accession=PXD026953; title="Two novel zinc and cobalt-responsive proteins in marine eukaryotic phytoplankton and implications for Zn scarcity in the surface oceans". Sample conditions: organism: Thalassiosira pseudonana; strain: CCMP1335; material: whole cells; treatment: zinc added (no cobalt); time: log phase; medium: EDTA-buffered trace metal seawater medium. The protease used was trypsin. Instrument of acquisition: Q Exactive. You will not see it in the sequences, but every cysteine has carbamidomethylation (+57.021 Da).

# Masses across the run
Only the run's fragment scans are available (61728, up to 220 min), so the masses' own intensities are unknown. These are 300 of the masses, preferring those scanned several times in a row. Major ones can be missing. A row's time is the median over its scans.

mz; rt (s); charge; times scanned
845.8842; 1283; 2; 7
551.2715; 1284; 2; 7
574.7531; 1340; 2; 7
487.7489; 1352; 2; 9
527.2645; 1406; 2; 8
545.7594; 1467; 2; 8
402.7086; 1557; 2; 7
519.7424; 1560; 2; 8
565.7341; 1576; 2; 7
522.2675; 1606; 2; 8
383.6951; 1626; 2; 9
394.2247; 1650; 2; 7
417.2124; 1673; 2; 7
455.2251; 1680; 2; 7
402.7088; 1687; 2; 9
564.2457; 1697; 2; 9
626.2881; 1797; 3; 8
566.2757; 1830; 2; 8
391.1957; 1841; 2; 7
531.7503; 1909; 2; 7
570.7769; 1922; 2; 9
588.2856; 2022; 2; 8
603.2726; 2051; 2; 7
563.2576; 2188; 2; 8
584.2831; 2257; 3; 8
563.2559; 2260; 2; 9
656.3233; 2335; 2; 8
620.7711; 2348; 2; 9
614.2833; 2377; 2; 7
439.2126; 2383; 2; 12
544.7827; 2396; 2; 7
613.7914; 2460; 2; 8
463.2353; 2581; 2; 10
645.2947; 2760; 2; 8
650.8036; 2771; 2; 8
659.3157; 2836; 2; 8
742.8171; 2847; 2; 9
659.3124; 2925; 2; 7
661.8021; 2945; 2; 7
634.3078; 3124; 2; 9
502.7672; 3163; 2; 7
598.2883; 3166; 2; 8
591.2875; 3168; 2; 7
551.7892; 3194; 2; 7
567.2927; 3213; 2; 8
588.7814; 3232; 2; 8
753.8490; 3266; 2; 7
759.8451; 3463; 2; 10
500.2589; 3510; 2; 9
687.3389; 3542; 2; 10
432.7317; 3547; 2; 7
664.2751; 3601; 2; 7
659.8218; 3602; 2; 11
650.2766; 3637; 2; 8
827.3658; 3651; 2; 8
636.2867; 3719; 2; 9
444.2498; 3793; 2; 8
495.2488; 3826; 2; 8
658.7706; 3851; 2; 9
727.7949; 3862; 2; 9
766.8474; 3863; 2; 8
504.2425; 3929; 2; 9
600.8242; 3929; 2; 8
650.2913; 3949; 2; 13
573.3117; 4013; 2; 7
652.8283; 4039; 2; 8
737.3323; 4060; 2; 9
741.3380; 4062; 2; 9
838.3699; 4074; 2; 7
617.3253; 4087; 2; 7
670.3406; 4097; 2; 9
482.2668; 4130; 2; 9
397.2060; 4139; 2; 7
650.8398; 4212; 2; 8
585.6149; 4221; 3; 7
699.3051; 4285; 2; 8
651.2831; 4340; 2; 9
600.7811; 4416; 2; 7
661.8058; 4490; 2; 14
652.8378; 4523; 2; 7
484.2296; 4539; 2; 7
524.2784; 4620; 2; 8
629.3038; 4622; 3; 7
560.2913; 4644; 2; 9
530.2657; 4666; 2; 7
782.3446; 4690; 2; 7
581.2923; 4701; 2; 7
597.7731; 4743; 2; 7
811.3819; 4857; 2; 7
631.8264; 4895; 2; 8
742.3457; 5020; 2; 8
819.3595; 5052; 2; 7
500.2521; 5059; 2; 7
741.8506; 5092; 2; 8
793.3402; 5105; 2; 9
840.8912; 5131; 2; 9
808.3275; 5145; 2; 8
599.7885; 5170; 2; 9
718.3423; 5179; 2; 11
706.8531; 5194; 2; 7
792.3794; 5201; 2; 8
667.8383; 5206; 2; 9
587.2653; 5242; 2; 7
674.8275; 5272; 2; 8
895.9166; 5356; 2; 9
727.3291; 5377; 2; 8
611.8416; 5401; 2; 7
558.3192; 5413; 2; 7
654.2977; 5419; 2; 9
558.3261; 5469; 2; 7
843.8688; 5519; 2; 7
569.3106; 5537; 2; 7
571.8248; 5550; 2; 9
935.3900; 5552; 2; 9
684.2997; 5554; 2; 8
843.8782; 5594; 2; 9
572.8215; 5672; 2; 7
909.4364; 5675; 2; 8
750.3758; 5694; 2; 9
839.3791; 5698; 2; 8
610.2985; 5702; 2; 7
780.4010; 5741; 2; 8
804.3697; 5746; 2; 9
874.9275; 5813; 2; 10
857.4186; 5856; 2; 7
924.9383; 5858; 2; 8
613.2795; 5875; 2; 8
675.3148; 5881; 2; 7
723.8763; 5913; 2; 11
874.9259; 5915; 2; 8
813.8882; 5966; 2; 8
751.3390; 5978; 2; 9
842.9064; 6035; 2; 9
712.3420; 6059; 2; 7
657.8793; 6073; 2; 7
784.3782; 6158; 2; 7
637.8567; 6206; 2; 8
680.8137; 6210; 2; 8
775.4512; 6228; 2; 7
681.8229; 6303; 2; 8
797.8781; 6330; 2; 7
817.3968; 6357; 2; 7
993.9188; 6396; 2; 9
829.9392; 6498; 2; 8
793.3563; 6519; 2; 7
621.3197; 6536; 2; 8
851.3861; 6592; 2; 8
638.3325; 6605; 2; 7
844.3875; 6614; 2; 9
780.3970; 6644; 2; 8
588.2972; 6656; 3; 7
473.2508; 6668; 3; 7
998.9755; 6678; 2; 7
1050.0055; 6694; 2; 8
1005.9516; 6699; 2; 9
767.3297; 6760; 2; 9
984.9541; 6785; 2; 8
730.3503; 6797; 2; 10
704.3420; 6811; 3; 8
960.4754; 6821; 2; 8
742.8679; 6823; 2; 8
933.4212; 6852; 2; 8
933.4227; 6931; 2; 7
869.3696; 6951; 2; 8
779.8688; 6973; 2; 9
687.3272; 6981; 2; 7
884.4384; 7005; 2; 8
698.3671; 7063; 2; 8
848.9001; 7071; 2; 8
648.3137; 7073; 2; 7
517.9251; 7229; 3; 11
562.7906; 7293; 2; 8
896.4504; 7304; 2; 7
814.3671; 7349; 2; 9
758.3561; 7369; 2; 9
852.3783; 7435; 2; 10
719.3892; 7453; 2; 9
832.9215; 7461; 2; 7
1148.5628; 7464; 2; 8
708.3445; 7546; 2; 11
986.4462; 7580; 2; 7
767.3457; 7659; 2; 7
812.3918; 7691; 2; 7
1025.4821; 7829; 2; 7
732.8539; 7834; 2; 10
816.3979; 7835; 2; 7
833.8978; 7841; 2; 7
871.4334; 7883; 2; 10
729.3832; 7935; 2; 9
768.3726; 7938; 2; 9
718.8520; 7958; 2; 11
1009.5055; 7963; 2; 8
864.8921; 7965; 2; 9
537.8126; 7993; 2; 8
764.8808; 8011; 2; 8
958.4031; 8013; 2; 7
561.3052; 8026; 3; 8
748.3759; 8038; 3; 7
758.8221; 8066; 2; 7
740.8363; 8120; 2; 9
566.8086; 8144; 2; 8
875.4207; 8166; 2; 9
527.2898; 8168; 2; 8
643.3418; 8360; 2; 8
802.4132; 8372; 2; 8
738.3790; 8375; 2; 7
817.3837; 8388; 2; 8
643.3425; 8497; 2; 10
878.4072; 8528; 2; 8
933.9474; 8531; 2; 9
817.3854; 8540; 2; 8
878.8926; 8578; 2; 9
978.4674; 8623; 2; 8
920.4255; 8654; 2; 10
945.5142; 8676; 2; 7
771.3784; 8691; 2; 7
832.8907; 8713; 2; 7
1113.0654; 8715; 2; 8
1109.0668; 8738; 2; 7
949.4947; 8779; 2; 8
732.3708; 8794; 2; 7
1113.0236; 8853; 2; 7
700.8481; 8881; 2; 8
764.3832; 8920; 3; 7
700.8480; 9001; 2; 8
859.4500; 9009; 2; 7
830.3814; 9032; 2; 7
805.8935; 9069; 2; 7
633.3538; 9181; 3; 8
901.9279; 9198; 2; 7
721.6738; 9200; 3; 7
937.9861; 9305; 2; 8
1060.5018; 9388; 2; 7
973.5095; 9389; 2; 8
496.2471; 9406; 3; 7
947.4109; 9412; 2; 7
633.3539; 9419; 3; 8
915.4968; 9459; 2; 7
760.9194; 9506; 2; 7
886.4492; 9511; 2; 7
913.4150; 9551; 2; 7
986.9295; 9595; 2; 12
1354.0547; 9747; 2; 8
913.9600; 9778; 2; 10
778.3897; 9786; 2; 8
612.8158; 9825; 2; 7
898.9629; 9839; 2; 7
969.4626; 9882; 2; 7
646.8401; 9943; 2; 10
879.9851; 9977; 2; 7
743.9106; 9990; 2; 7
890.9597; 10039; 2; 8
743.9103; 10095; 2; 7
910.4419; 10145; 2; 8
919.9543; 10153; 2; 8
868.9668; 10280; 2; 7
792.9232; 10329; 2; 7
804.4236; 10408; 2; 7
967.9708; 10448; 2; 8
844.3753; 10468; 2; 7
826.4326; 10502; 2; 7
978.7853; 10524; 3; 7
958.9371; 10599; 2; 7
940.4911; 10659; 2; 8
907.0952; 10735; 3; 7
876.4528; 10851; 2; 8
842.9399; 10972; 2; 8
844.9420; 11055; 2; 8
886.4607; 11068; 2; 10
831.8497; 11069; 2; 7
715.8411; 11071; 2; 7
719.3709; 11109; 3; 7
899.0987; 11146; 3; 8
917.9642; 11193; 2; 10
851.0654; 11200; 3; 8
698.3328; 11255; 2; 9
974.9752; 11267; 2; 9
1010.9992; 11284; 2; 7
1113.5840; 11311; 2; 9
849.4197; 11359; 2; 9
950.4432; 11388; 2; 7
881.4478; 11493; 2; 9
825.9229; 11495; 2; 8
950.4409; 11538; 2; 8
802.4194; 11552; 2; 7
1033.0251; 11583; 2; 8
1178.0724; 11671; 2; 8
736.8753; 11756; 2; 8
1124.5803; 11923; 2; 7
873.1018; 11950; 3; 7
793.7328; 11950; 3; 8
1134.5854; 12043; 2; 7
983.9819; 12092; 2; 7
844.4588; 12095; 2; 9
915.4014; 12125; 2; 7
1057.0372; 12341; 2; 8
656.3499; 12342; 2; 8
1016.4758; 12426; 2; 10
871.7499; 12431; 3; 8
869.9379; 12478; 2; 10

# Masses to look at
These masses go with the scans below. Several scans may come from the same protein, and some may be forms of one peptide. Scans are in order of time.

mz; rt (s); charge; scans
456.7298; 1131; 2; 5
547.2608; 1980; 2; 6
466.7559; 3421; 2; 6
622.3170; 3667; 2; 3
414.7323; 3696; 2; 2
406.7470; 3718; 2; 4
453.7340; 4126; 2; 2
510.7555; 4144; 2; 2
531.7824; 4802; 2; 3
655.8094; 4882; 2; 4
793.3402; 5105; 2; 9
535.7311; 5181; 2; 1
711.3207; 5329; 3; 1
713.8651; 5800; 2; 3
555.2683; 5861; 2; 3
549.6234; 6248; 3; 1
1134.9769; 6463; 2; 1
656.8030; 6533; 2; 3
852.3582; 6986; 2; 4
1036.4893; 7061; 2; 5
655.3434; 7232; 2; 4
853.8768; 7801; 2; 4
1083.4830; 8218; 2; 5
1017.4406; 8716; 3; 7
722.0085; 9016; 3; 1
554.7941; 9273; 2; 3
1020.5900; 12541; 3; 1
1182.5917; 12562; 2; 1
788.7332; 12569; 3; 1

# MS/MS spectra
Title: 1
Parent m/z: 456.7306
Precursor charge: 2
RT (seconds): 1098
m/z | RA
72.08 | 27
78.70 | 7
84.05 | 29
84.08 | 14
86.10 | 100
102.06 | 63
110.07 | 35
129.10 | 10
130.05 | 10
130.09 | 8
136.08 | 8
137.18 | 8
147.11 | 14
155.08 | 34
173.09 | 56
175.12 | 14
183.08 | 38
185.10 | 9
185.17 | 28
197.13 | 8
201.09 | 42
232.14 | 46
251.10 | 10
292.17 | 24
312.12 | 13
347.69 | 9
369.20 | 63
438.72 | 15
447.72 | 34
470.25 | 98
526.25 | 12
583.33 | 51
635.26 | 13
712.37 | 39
Likeliest peptide: EAELTHGR [0.99]
Labelled peaks:
mz,ion
86.10,imm(L/I)
470.25,y4
102.06,a1
369.20,y3
173.09,a2
583.33,y5
232.14,y2
201.09,b2
712.37,y6
183.08,b2-H2O
110.07,imm(H)
447.72,precursor-H2O(2+)
84.05,imm(E-H2O)
292.17,y5(2+)
175.12,y1
312.12,b3-H2O
526.25,b5-H2O
347.69,y6-H2O(2+)

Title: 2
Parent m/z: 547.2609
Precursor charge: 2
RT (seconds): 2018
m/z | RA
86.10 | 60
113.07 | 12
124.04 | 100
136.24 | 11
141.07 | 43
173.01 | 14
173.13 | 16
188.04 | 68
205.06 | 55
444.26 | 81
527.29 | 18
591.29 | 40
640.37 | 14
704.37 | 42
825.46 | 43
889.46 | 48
Likeliest peptide: GM[Oxidation]GQIMPTSR [0.85]; none of these [0.15]
Labelled peaks:
mz,ion
86.10,imm(L/I)
205.06,b2
889.46,y8
141.07,b2-CH4SO
704.37,y6
591.29,y5

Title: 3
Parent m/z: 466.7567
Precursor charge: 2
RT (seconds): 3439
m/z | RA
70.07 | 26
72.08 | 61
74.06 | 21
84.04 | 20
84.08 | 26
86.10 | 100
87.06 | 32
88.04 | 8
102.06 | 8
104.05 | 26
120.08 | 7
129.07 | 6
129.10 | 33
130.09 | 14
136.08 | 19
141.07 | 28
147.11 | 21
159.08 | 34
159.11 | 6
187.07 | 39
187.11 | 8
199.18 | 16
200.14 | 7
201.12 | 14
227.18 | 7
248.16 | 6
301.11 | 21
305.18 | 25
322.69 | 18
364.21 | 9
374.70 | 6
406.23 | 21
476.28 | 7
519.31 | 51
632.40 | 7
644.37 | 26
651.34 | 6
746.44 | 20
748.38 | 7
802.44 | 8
Likeliest peptide: ADNILTGTK [0.99]
Labelled peaks:
mz,ion
86.10,imm(L/I)
519.31,y5
187.07,b2
159.08,a2
129.10,y1-H2O
87.06,imm(N)
84.08,imm(K-NH3)
305.18,y3
147.11,y1
74.06,imm(T)
301.11,b3
406.23,y4
746.44,y7
199.18,int IL-CO
130.09,y1-NH3
88.04,imm(D)
632.40,y6
227.18,int IL
248.16,y2

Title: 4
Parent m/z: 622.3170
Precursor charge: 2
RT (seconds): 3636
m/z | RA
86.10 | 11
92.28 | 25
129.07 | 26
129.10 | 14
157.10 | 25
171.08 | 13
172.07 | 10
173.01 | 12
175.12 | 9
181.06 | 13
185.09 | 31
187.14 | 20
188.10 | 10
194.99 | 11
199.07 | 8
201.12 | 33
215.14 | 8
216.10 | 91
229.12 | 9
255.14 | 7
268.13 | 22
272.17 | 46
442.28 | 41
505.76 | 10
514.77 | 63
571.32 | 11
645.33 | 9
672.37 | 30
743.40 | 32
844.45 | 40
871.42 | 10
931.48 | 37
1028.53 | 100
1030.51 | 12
Likeliest peptide: TNPSTATEGIPR [0.99]
Labelled peaks:
mz,ion
1028.53,y10
216.10,b2
514.77,y10(2+)
272.17,y2
442.28,y4
844.45,y8
931.48,y9
743.40,y7
185.09,int PS
672.37,y6
157.10,int PS-CO
571.32,y5
86.10,imm(L/I)
188.10,a2
505.76,y10-H2O(2+)
175.12,y1
199.07,b2-NH3
255.14,y2-NH3

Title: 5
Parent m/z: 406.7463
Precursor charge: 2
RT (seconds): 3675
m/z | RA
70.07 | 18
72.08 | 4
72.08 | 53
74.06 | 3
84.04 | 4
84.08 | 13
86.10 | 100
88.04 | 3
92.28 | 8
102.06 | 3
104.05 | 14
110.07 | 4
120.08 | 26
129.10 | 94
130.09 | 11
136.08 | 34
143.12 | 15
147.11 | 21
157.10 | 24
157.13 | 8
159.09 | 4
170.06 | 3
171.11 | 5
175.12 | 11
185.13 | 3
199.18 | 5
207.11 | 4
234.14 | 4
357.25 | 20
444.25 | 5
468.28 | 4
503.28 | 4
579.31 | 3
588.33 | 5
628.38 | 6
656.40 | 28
Likeliest peptide: unassigned

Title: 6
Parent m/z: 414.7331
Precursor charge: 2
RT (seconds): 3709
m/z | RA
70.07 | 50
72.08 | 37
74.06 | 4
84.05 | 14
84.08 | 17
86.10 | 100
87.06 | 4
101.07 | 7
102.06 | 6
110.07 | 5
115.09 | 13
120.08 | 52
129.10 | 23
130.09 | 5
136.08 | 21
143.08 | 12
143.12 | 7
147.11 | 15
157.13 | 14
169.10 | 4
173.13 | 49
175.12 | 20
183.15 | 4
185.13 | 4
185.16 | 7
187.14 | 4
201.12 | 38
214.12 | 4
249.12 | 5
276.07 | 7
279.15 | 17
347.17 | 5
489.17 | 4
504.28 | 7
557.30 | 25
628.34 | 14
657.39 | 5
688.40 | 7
Likeliest peptide: SLAPLGDR [0.90]
Labelled peaks:
mz,ion
86.10,imm(L/I)
70.07,imm(P)
173.13,a2
201.12,b2
557.30,y5
175.12,y1
279.15,y5(2+)
628.34,y6
157.13,int LA-CO
347.17,y3
185.13,int LA
169.10,int AP

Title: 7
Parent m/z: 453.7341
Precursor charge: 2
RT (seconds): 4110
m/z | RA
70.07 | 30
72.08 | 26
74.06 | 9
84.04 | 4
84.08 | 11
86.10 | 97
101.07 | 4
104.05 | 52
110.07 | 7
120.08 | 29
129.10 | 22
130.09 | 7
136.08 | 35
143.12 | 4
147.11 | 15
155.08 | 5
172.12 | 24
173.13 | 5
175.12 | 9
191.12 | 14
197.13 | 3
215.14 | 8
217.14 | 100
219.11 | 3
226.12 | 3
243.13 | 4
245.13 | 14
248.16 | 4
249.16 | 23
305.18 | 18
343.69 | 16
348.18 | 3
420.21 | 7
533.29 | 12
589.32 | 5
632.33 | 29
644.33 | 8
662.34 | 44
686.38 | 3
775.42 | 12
Likeliest peptide: MIEIDGTK [0.99]
Labelled peaks:
mz,ion
217.14,a2
86.10,imm(L/I)
104.05,imm(M)
662.34,y6
129.10,y1-H2O
305.18,y3
147.11,y1
245.13,b2
775.42,y7
533.29,y5
84.08,imm(K-NH3)
74.06,imm(T)
644.33,y6-H2O
215.14,int IE-CO
420.21,y4
130.09,y1-NH3
243.13,int IE
84.04,imm(E-H2O)
248.16,y2

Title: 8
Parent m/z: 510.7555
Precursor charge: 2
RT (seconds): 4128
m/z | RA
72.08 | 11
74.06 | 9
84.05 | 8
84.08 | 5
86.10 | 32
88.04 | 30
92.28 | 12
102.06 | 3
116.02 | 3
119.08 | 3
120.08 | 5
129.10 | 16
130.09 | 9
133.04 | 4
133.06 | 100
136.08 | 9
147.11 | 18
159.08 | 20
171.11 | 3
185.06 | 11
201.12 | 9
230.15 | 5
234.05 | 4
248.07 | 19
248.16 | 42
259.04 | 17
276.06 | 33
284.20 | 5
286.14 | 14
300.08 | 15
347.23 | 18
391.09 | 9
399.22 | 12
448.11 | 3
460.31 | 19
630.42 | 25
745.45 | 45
Likeliest peptide: DCDGILVTK [0.99]
Labelled peaks:
mz,ion
745.45,y7
248.16,y2
276.06,b2
86.10,imm(L/I)
88.04,a1
630.42,y6
460.31,y4
248.07,a2
347.23,y3
147.11,y1
129.10,y1-H2O
286.14,int DGI
399.22,int DGIL
72.08,imm(V)
74.06,imm(T)
201.12,int VT
391.09,b3
130.09,y1-NH3
84.08,imm(K-NH3)
284.20,int GIL
230.15,y2-H2O
133.04,imm(C(cam))
448.11,b4
171.11,int GI

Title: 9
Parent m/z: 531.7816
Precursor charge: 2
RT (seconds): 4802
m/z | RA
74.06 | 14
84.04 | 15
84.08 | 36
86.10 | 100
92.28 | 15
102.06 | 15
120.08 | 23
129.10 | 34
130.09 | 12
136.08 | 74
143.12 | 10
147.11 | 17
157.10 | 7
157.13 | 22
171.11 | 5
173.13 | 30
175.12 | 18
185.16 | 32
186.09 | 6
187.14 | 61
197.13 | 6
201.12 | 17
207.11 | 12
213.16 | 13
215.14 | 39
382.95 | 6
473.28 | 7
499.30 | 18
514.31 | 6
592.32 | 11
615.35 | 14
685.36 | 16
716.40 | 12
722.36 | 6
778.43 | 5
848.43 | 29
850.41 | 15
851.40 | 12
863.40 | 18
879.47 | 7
Likeliest peptide: TLYADGGIPR [0.90]
Labelled peaks:
mz,ion
86.10,imm(L/I)
136.08,imm(Y)
187.14,a2
215.14,b2
848.43,y8
175.12,y1
499.30,y5
685.36,y7
74.06,a1
143.12,int GI-CO
197.13,b2-H2O
171.11,int GI

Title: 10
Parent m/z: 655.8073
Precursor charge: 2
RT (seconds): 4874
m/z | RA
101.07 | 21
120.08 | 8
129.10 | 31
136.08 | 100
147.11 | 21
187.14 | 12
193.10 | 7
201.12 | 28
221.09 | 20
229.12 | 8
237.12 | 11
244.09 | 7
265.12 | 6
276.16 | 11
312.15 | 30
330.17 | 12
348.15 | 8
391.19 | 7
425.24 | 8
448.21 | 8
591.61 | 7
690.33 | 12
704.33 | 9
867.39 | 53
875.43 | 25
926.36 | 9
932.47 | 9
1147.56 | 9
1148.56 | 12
Likeliest peptide: YGGTEIEIGDEK [0.99]
Labelled peaks:
mz,ion
136.08,imm(Y)
129.10,y1-H2O
147.11,y1
221.09,b2
690.33,y6
1148.56,y11 iso1
276.16,y2
1147.56,y11
932.47,y8
448.21,y4
193.10,a2

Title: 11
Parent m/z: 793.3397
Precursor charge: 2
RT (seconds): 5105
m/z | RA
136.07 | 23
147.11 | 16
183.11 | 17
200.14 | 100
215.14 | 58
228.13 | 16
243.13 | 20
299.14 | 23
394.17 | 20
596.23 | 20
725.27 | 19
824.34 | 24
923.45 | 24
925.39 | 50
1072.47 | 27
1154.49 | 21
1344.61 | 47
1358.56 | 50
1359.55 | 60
Likeliest peptide: NLDGNFTVESDSCK [0.99]
Labelled peaks:
mz,ion
200.14,a2
1358.56,y12
925.39,y8
1072.47,y9
824.34,y7
596.23,y5
394.17,y3
725.27,y6
228.13,b2
147.11,y1

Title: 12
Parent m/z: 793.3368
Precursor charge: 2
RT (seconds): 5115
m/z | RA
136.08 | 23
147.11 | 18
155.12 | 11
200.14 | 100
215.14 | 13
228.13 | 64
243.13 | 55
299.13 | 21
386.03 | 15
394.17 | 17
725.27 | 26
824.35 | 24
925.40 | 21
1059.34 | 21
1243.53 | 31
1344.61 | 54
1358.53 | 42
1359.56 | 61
Same precursor as scan 11 and at about the same time. Shared peaks include scan 11's b2, y1, y3, y6, y7, y8 and y12.
Likeliest peptide: NLDGNFTVESDSCK [0.90]
Labelled peaks:
mz,ion
200.14,a2
228.13,b2
1358.53,y12
1243.53,y11
725.27,y6
824.35,y7
925.40,y8
147.11,y1
394.17,y3

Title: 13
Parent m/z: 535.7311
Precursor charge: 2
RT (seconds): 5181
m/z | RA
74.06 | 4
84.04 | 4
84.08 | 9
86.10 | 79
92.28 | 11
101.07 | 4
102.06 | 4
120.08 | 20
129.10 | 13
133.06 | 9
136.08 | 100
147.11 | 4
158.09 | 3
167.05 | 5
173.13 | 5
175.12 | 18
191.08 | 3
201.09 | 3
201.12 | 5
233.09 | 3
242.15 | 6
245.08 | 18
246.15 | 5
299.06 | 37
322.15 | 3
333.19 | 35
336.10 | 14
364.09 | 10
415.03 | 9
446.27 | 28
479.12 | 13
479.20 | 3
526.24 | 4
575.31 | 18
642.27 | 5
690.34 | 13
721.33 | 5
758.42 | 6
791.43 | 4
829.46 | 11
Likeliest peptide: CGYDELSAR [0.99]
Labelled peaks:
mz,ion
136.08,imm(Y)
86.10,imm(L/I)
333.19,y3
446.27,y4
175.12,y1
575.31,y5
245.08,int DE
690.34,y6
201.12,int LS
173.13,int LS-CO
246.15,y2
102.06,imm(E)
84.04,imm(E-H2O)
158.09,y1-NH3

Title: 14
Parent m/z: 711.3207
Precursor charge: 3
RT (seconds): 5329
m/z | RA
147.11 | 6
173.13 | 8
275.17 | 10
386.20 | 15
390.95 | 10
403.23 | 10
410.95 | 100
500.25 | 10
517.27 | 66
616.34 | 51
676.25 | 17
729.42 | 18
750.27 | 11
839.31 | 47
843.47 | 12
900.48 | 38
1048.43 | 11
Likeliest peptide: YCSHGAYYTEGNLVNQQK [0.99]
Labelled peaks:
mz,ion
517.27,y4
616.34,y5
839.31,b7
900.48,y8
729.42,y6
676.25,b6
386.20,y3-NH3
843.47,y7
500.25,y4-NH3
403.23,y3
275.17,y2
147.11,y1

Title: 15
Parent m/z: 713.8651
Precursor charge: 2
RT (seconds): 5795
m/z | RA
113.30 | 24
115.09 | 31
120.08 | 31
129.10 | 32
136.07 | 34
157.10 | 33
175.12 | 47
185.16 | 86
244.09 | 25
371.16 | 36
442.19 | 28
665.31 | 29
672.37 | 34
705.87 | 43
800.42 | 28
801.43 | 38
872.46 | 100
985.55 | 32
Likeliest peptide: unidentified

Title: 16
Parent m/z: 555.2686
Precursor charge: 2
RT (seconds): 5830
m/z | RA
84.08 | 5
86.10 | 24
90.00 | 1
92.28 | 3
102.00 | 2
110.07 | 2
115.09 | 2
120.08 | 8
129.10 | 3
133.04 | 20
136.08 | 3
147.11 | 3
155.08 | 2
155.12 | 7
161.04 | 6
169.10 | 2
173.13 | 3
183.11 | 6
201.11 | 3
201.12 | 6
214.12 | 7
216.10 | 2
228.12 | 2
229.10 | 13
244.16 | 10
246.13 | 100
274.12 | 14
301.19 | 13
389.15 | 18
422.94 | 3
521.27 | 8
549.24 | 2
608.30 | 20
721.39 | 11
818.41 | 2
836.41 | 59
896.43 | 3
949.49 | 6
Likeliest peptide: CLDLSGYGPK [0.99]
Labelled peaks:
mz,ion
246.13,a2
836.41,y8
86.10,imm(L/I)
133.04,a1
608.30,y6
389.15,b3
274.12,b2
301.19,y3
721.39,y7
244.16,y2
521.27,y5
201.12,int LS
183.11,int LS-H2O
949.49,y9
84.08,imm(K-NH3)
129.10,y1-H2O
136.08,imm(Y)
147.11,y1
173.13,int LS-CO
155.08,int GP
818.41,y8-H2O

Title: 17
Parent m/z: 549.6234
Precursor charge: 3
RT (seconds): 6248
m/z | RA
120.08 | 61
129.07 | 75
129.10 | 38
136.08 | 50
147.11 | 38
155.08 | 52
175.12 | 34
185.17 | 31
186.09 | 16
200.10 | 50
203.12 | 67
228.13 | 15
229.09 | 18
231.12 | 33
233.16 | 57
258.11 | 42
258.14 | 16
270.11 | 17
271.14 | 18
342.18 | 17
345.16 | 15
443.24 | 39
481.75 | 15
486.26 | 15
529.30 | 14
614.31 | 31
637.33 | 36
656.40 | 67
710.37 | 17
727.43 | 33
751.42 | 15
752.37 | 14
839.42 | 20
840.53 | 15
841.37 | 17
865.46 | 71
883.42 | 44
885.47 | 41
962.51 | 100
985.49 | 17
Likeliest peptide: AGAAANNLPLYAHYAK isolated at M+2 [0.98]
Labelled peaks:
mz,ion
962.51,y8
129.07,b2
865.46,y7
200.10,b3
136.08,imm(Y)
129.10,y1-H2O
147.11,y1
271.14,b4
342.18,b5
481.75,y8(2+)
752.37,y6

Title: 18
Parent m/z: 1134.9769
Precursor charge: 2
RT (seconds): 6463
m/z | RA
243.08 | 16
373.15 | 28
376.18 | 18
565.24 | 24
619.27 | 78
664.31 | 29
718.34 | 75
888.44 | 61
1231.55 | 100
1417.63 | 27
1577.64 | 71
Likeliest peptide: WGEGYVCADGNGDGIVDQNDK [0.90]
Labelled peaks:
mz,ion
1231.55,y12
619.27,y5
718.34,y6
1577.64,y15
888.44,y8
373.15,b3
1417.63,y14
376.18,y3

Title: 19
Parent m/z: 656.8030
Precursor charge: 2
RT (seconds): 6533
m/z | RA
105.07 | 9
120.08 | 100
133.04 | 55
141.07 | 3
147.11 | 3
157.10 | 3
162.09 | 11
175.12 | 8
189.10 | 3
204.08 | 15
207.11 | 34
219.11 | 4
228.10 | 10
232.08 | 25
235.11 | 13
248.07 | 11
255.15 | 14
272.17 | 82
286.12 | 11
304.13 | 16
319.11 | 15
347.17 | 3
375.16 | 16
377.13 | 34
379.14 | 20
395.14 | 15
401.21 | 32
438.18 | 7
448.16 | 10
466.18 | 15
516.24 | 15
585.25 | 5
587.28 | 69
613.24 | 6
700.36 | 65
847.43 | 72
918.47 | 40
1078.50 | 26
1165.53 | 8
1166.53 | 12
Likeliest peptide: FSCAFIADEPR [0.99]
Labelled peaks:
mz,ion
120.08,imm(F)
272.17,y2
847.43,y7
587.28,y5
700.36,y6
133.04,imm(C(cam))
918.47,y8
377.13,b3-H2O
207.11,a2
401.21,y3
1078.50,y9
232.08,int CA
379.14,int CAF
516.24,y4
466.18,b4
319.11,int SCA
204.08,int CA-CO
395.14,b3
255.15,y2-NH3
235.11,b2
248.07,int SC
448.16,b4-H2O
175.12,y1
1165.53,y10
438.18,a4
613.24,b5
585.25,a5
219.11,int AF

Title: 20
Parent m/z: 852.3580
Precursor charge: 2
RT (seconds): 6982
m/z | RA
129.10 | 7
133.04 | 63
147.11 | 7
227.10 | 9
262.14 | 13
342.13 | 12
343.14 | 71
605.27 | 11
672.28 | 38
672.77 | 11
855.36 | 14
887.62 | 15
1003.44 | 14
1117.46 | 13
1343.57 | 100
Likeliest peptide: ISCPEDFSYDDLDK [0.90]
Labelled peaks:
mz,ion
1343.57,y11
343.14,b3-H2O
133.04,imm(C(cam))
672.28,y11(2+)
855.36,y7
262.14,y2
1117.46,y9
342.13,int PED
605.27,y5
227.10,int PE
129.10,y1-H2O
147.11,y1

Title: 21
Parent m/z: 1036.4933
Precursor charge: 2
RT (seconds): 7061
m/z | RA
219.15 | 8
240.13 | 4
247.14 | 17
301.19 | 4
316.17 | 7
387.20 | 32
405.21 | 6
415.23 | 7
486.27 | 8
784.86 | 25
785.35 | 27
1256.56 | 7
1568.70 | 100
Likeliest peptide: FVASVPSGASTGAYEACELR [0.60]; none of these [0.40]
Labelled peaks:
mz,ion
1568.70,y15
387.20,b4-H2O
785.35,y15(2+) iso1
784.86,y15(2+)
247.14,b2
486.27,b5-H2O
219.15,a2
1256.56,y11
405.21,b4

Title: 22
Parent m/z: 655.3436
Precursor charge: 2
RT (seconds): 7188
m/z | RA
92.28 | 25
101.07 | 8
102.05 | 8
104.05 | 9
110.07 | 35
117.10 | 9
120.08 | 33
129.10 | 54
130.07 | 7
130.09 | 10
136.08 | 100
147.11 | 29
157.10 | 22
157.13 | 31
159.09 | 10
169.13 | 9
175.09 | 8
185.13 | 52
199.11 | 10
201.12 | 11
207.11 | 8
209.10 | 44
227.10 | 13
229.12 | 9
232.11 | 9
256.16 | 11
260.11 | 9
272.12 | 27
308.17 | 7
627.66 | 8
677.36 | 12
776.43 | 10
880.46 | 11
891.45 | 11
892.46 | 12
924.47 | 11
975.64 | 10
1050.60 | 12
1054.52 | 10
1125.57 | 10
Likeliest peptide: LAAYDVGCLVTK [0.99]
Labelled peaks:
mz,ion
136.08,imm(Y)
129.10,y1-H2O
185.13,b2
157.13,a2
147.11,y1
272.12,int DVG
677.36,y6
892.46,y8 iso1
256.16,b3
891.45,y8
1054.52,y9
1125.57,y10
130.09,y1-NH3
776.43,y7

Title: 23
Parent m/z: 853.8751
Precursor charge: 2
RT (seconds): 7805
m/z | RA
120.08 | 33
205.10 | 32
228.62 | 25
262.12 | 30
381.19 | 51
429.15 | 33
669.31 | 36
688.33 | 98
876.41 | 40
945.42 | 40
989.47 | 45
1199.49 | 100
Likeliest peptide: GFGFVCYSTPEDATR [0.90]
Labelled peaks:
mz,ion
1199.49,y10
688.33,y6
876.41,y8
120.08,imm(F)
205.10,b2
262.12,b3

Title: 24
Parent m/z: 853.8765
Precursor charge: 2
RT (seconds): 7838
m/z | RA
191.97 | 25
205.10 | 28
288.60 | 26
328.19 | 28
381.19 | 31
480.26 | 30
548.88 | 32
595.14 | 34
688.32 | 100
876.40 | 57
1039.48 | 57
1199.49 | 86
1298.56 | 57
The same precursor as scan 23. The peaks in common include that scan's b2, y6, y8 and y10.
Likeliest peptide: GFGFVCYSTPEDATR [0.90]
Labelled peaks:
mz,ion
688.32,y6
1199.49,y10
1039.48,y9
1298.56,y11
876.40,y8
205.10,b2

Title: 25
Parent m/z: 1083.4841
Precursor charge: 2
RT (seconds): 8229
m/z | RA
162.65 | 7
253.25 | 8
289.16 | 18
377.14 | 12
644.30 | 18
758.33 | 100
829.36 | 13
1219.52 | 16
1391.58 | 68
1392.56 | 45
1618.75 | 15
Likeliest peptide: FGGDATLIGDEGGFAPPCDNR [0.90]
Labelled peaks:
mz,ion
758.33,y6
1391.58,y13
644.30,b7-H2O
289.16,y2
1219.52,y11
829.36,y7
377.14,b4

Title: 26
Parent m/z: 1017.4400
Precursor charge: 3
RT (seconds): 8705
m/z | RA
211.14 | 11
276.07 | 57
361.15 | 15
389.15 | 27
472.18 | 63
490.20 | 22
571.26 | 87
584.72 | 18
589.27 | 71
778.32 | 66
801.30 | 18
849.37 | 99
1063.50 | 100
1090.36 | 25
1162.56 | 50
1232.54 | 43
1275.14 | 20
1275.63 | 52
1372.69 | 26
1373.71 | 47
Likeliest peptide: CDITVPDDTEQDECPIVTIATCGNGNR [0.90]
Labelled peaks:
mz,ion
1063.50,y10
849.37,y8
571.26,b5-H2O
589.27,b5
778.32,y7
472.18,b4-H2O
276.07,b2
1162.56,y11
389.15,b3
1372.69,y13
490.20,b4
361.15,a3
211.14,int PI

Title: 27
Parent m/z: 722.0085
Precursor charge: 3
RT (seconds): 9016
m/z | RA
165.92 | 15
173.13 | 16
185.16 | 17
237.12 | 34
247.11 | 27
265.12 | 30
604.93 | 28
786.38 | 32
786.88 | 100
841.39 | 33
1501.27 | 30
Likeliest peptide: YTMPVPCFNVINGGSHAGNK isolated at M+1 [0.55]; none of these [0.45]
Labelled peaks:
mz,ion
786.88,y15(2+) iso1
237.12,a2
841.39,y9
786.38,y15(2+)
265.12,b2
247.11,b2-H2O

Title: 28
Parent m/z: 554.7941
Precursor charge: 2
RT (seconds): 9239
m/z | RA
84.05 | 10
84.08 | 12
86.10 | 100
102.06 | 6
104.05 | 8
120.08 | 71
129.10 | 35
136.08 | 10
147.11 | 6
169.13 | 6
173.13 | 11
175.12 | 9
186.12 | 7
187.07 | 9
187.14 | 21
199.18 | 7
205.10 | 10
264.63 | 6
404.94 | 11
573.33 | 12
Likeliest peptide: not identified

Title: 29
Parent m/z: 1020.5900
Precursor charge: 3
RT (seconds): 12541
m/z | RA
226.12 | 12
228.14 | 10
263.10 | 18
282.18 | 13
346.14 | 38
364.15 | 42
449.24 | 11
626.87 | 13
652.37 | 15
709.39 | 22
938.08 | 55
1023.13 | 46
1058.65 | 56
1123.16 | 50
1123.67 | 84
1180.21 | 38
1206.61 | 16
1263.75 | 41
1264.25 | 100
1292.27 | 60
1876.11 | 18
Likeliest peptide: FDTIGPALEAGLPATVVVDRPVIQQILVK [0.90]
Labelled peaks:
mz,ion
1264.25,y24(2+) iso1
1123.67,y21(2+) iso1
1292.27,y25(2+)
1058.65,y20(2+)
938.08,y17(2+)
1123.16,y21(2+)
1023.13,y19(2+)
364.15,b3
1263.75,y24(2+)
346.14,b3-H2O
263.10,b2
282.18,int PAL
226.12,int GPA

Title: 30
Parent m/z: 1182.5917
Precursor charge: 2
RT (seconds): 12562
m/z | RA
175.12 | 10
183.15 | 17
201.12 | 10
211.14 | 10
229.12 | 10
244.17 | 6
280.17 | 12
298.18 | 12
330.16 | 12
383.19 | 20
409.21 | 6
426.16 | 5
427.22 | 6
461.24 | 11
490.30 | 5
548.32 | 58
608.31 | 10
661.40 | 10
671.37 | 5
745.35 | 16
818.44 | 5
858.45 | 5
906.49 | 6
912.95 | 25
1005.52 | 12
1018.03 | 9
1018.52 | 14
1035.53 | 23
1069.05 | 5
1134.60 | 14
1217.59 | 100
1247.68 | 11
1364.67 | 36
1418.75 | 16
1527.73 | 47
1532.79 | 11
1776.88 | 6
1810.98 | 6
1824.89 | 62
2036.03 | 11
Likeliest peptide: DITPLPSIYFPDFIAANQGER [0.99]
Labelled peaks:
mz,ion
1217.59,y11
1824.89,y16
1527.73,y13
1364.67,y12
912.95,y16(2+)
183.15,int PL-CO
745.35,y7
1005.52,y9
298.18,int LPS
280.17,int LPS-H2O
330.16,b3
461.24,int PSIY
608.31,int PSIYF
201.12,a2
229.12,b2
175.12,y1
211.14,int PL
1018.03,y18(2+)
409.21,b4-H2O
427.22,b4
858.45,y8

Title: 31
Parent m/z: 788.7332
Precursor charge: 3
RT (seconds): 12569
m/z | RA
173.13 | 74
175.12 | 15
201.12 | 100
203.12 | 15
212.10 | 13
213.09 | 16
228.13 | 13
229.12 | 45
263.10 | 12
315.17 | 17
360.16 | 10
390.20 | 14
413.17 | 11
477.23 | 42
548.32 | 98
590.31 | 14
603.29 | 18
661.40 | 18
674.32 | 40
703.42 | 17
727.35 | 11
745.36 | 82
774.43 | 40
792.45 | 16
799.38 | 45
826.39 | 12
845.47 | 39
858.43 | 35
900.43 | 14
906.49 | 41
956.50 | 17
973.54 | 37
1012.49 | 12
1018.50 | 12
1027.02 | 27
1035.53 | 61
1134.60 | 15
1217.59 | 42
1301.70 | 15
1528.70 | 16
Same neutral mass as scan 30, in a different charge state and at about the same time. Shared peaks include scan 30's b2, y1, y7, y8 and y11.
Likeliest peptide: DITPLPSIYFPDFIAANQGER [0.90]
Labelled peaks:
mz,ion
201.12,a2
745.36,y7
229.12,b2
1217.59,y11
674.32,y6
858.43,y8
603.29,y5
175.12,y1
727.35,y7-H2O
360.16,int FPD

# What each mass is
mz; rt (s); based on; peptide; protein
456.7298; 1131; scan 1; EAELTHGR; Lhca2
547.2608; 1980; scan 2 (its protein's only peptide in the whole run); GM[Oxidation]GQIMPTSR; Tr-type G domain-containing protein (B7FZ72) (rests on one peptide)
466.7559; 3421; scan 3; ADNILTGTK; inositol-3-phosphate synthase (B8CA22)
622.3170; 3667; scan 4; TNPSTATEGIPR; Chitin-binding type-1 domain-containing protein (B5YLX5)
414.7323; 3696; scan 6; SLAPLGDR; Uncharacterized protein (B8C9U7)
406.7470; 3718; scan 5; unknown; -
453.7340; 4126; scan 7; MIEIDGTK; ENO2
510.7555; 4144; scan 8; DCDGILVTK; Chitin-binding type-1 domain-containing protein (B5YLX5)
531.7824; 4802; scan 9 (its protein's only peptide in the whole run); TLYADGGIPR; Mitochondrial carrier protein (B8C9G2) (rests on one peptide)
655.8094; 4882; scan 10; YGGTEIEIGDEK; Uncharacterized protein (B8C9U7)
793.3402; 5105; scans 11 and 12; NLDGNFTVESDSCK; inositol-3-phosphate synthase (B8CA22)
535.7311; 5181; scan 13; CGYDELSAR; Chitin-binding type-1 domain-containing protein (B5YLX5)
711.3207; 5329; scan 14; YCSHGAYYTEGNLVNQQK; Chitin-binding type-1 domain-containing protein (B5YLX5)
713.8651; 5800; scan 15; unknown; -
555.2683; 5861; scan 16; CLDLSGYGPK; Chitin-binding type-1 domain-containing protein (B5YLX5)
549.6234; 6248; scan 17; AGAAANNLPLYAHYAK isolated at M+2; ENO2
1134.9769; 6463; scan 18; WGEGYVCADGNGDGIVDQNDK; Chitin-binding type-1 domain-containing protein (B5YLX5)
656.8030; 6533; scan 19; FSCAFIADEPR; Chitin-binding type-1 domain-containing protein (B5YLX5)
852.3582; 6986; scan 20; ISCPEDFSYDDLDK; Chitin-binding type-1 domain-containing protein (B5YLX5)
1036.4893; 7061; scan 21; FVASVPSGASTGAYEACELR (uncertain); ENO2, if the peptide is right
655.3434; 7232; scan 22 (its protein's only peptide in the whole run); LAAYDVGCLVTK; CBS domain-containing protein (B8C208) (rests on one peptide)
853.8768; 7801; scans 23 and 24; GFGFVCYSTPEDATR; pabA
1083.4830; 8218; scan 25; FGGDATLIGDEGGFAPPCDNR; ENO2
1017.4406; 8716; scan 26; CDITVPDDTEQDECPIVTIATCGNGNR; Chitin-binding type-1 domain-containing protein (B5YLX5)
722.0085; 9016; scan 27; YTMPVPCFNVINGGSHAGNK isolated at M+1 (uncertain); ENO2, if the peptide is right
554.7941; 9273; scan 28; unknown; -
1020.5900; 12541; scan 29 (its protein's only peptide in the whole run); FDTIGPALEAGLPATVVVDRPVIQQILVK; FAD-binding domain-containing protein (B8C448) (rests on one peptide)
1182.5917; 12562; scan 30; DITPLPSIYFPDFIAANQGER; inositol-3-phosphate synthase (B8CA22)
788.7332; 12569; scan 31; DITPLPSIYFPDFIAANQGER; inositol-3-phosphate synthase (B8CA22)

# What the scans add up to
- Scans 3, 11, 12, 30 and 31: 3 peptides of inositol-3-phosphate synthase (THAPSDRAFT_36788, B8CA22, Thalassiosira pseudonana). These scans cover residues 6-19 and 171-200 of its 508 residues.
- Scans 4, 8, 13, 14, 16, 18, 19, 20 and 26: 9 peptides of Chitin-binding type-1 domain-containing protein (THAPS_26041, B5YLX5, Thalassiosira pseudonana). These scans cover residues 138-151, 207-216, 263-289, 414-424, 438-458, 561-587, 818-826 and 882-893 of its 918 residues.
- Scans 6 and 10: 2 peptides of Uncharacterized protein (THAPSDRAFT_29506, B8C9U7, Thalassiosira pseudonana). These scans cover residues 12-19 and 80-91 of its 105 residues.
- Scans 7, 17 and 25: 3 peptides of phosphopyruvate hydratase (ENO2, B8C355, Thalassiosira pseudonana). These scans cover residues 92-99, 119-134 and 200-220 of its 436 residues. Scans 21 and 27 may belong here too.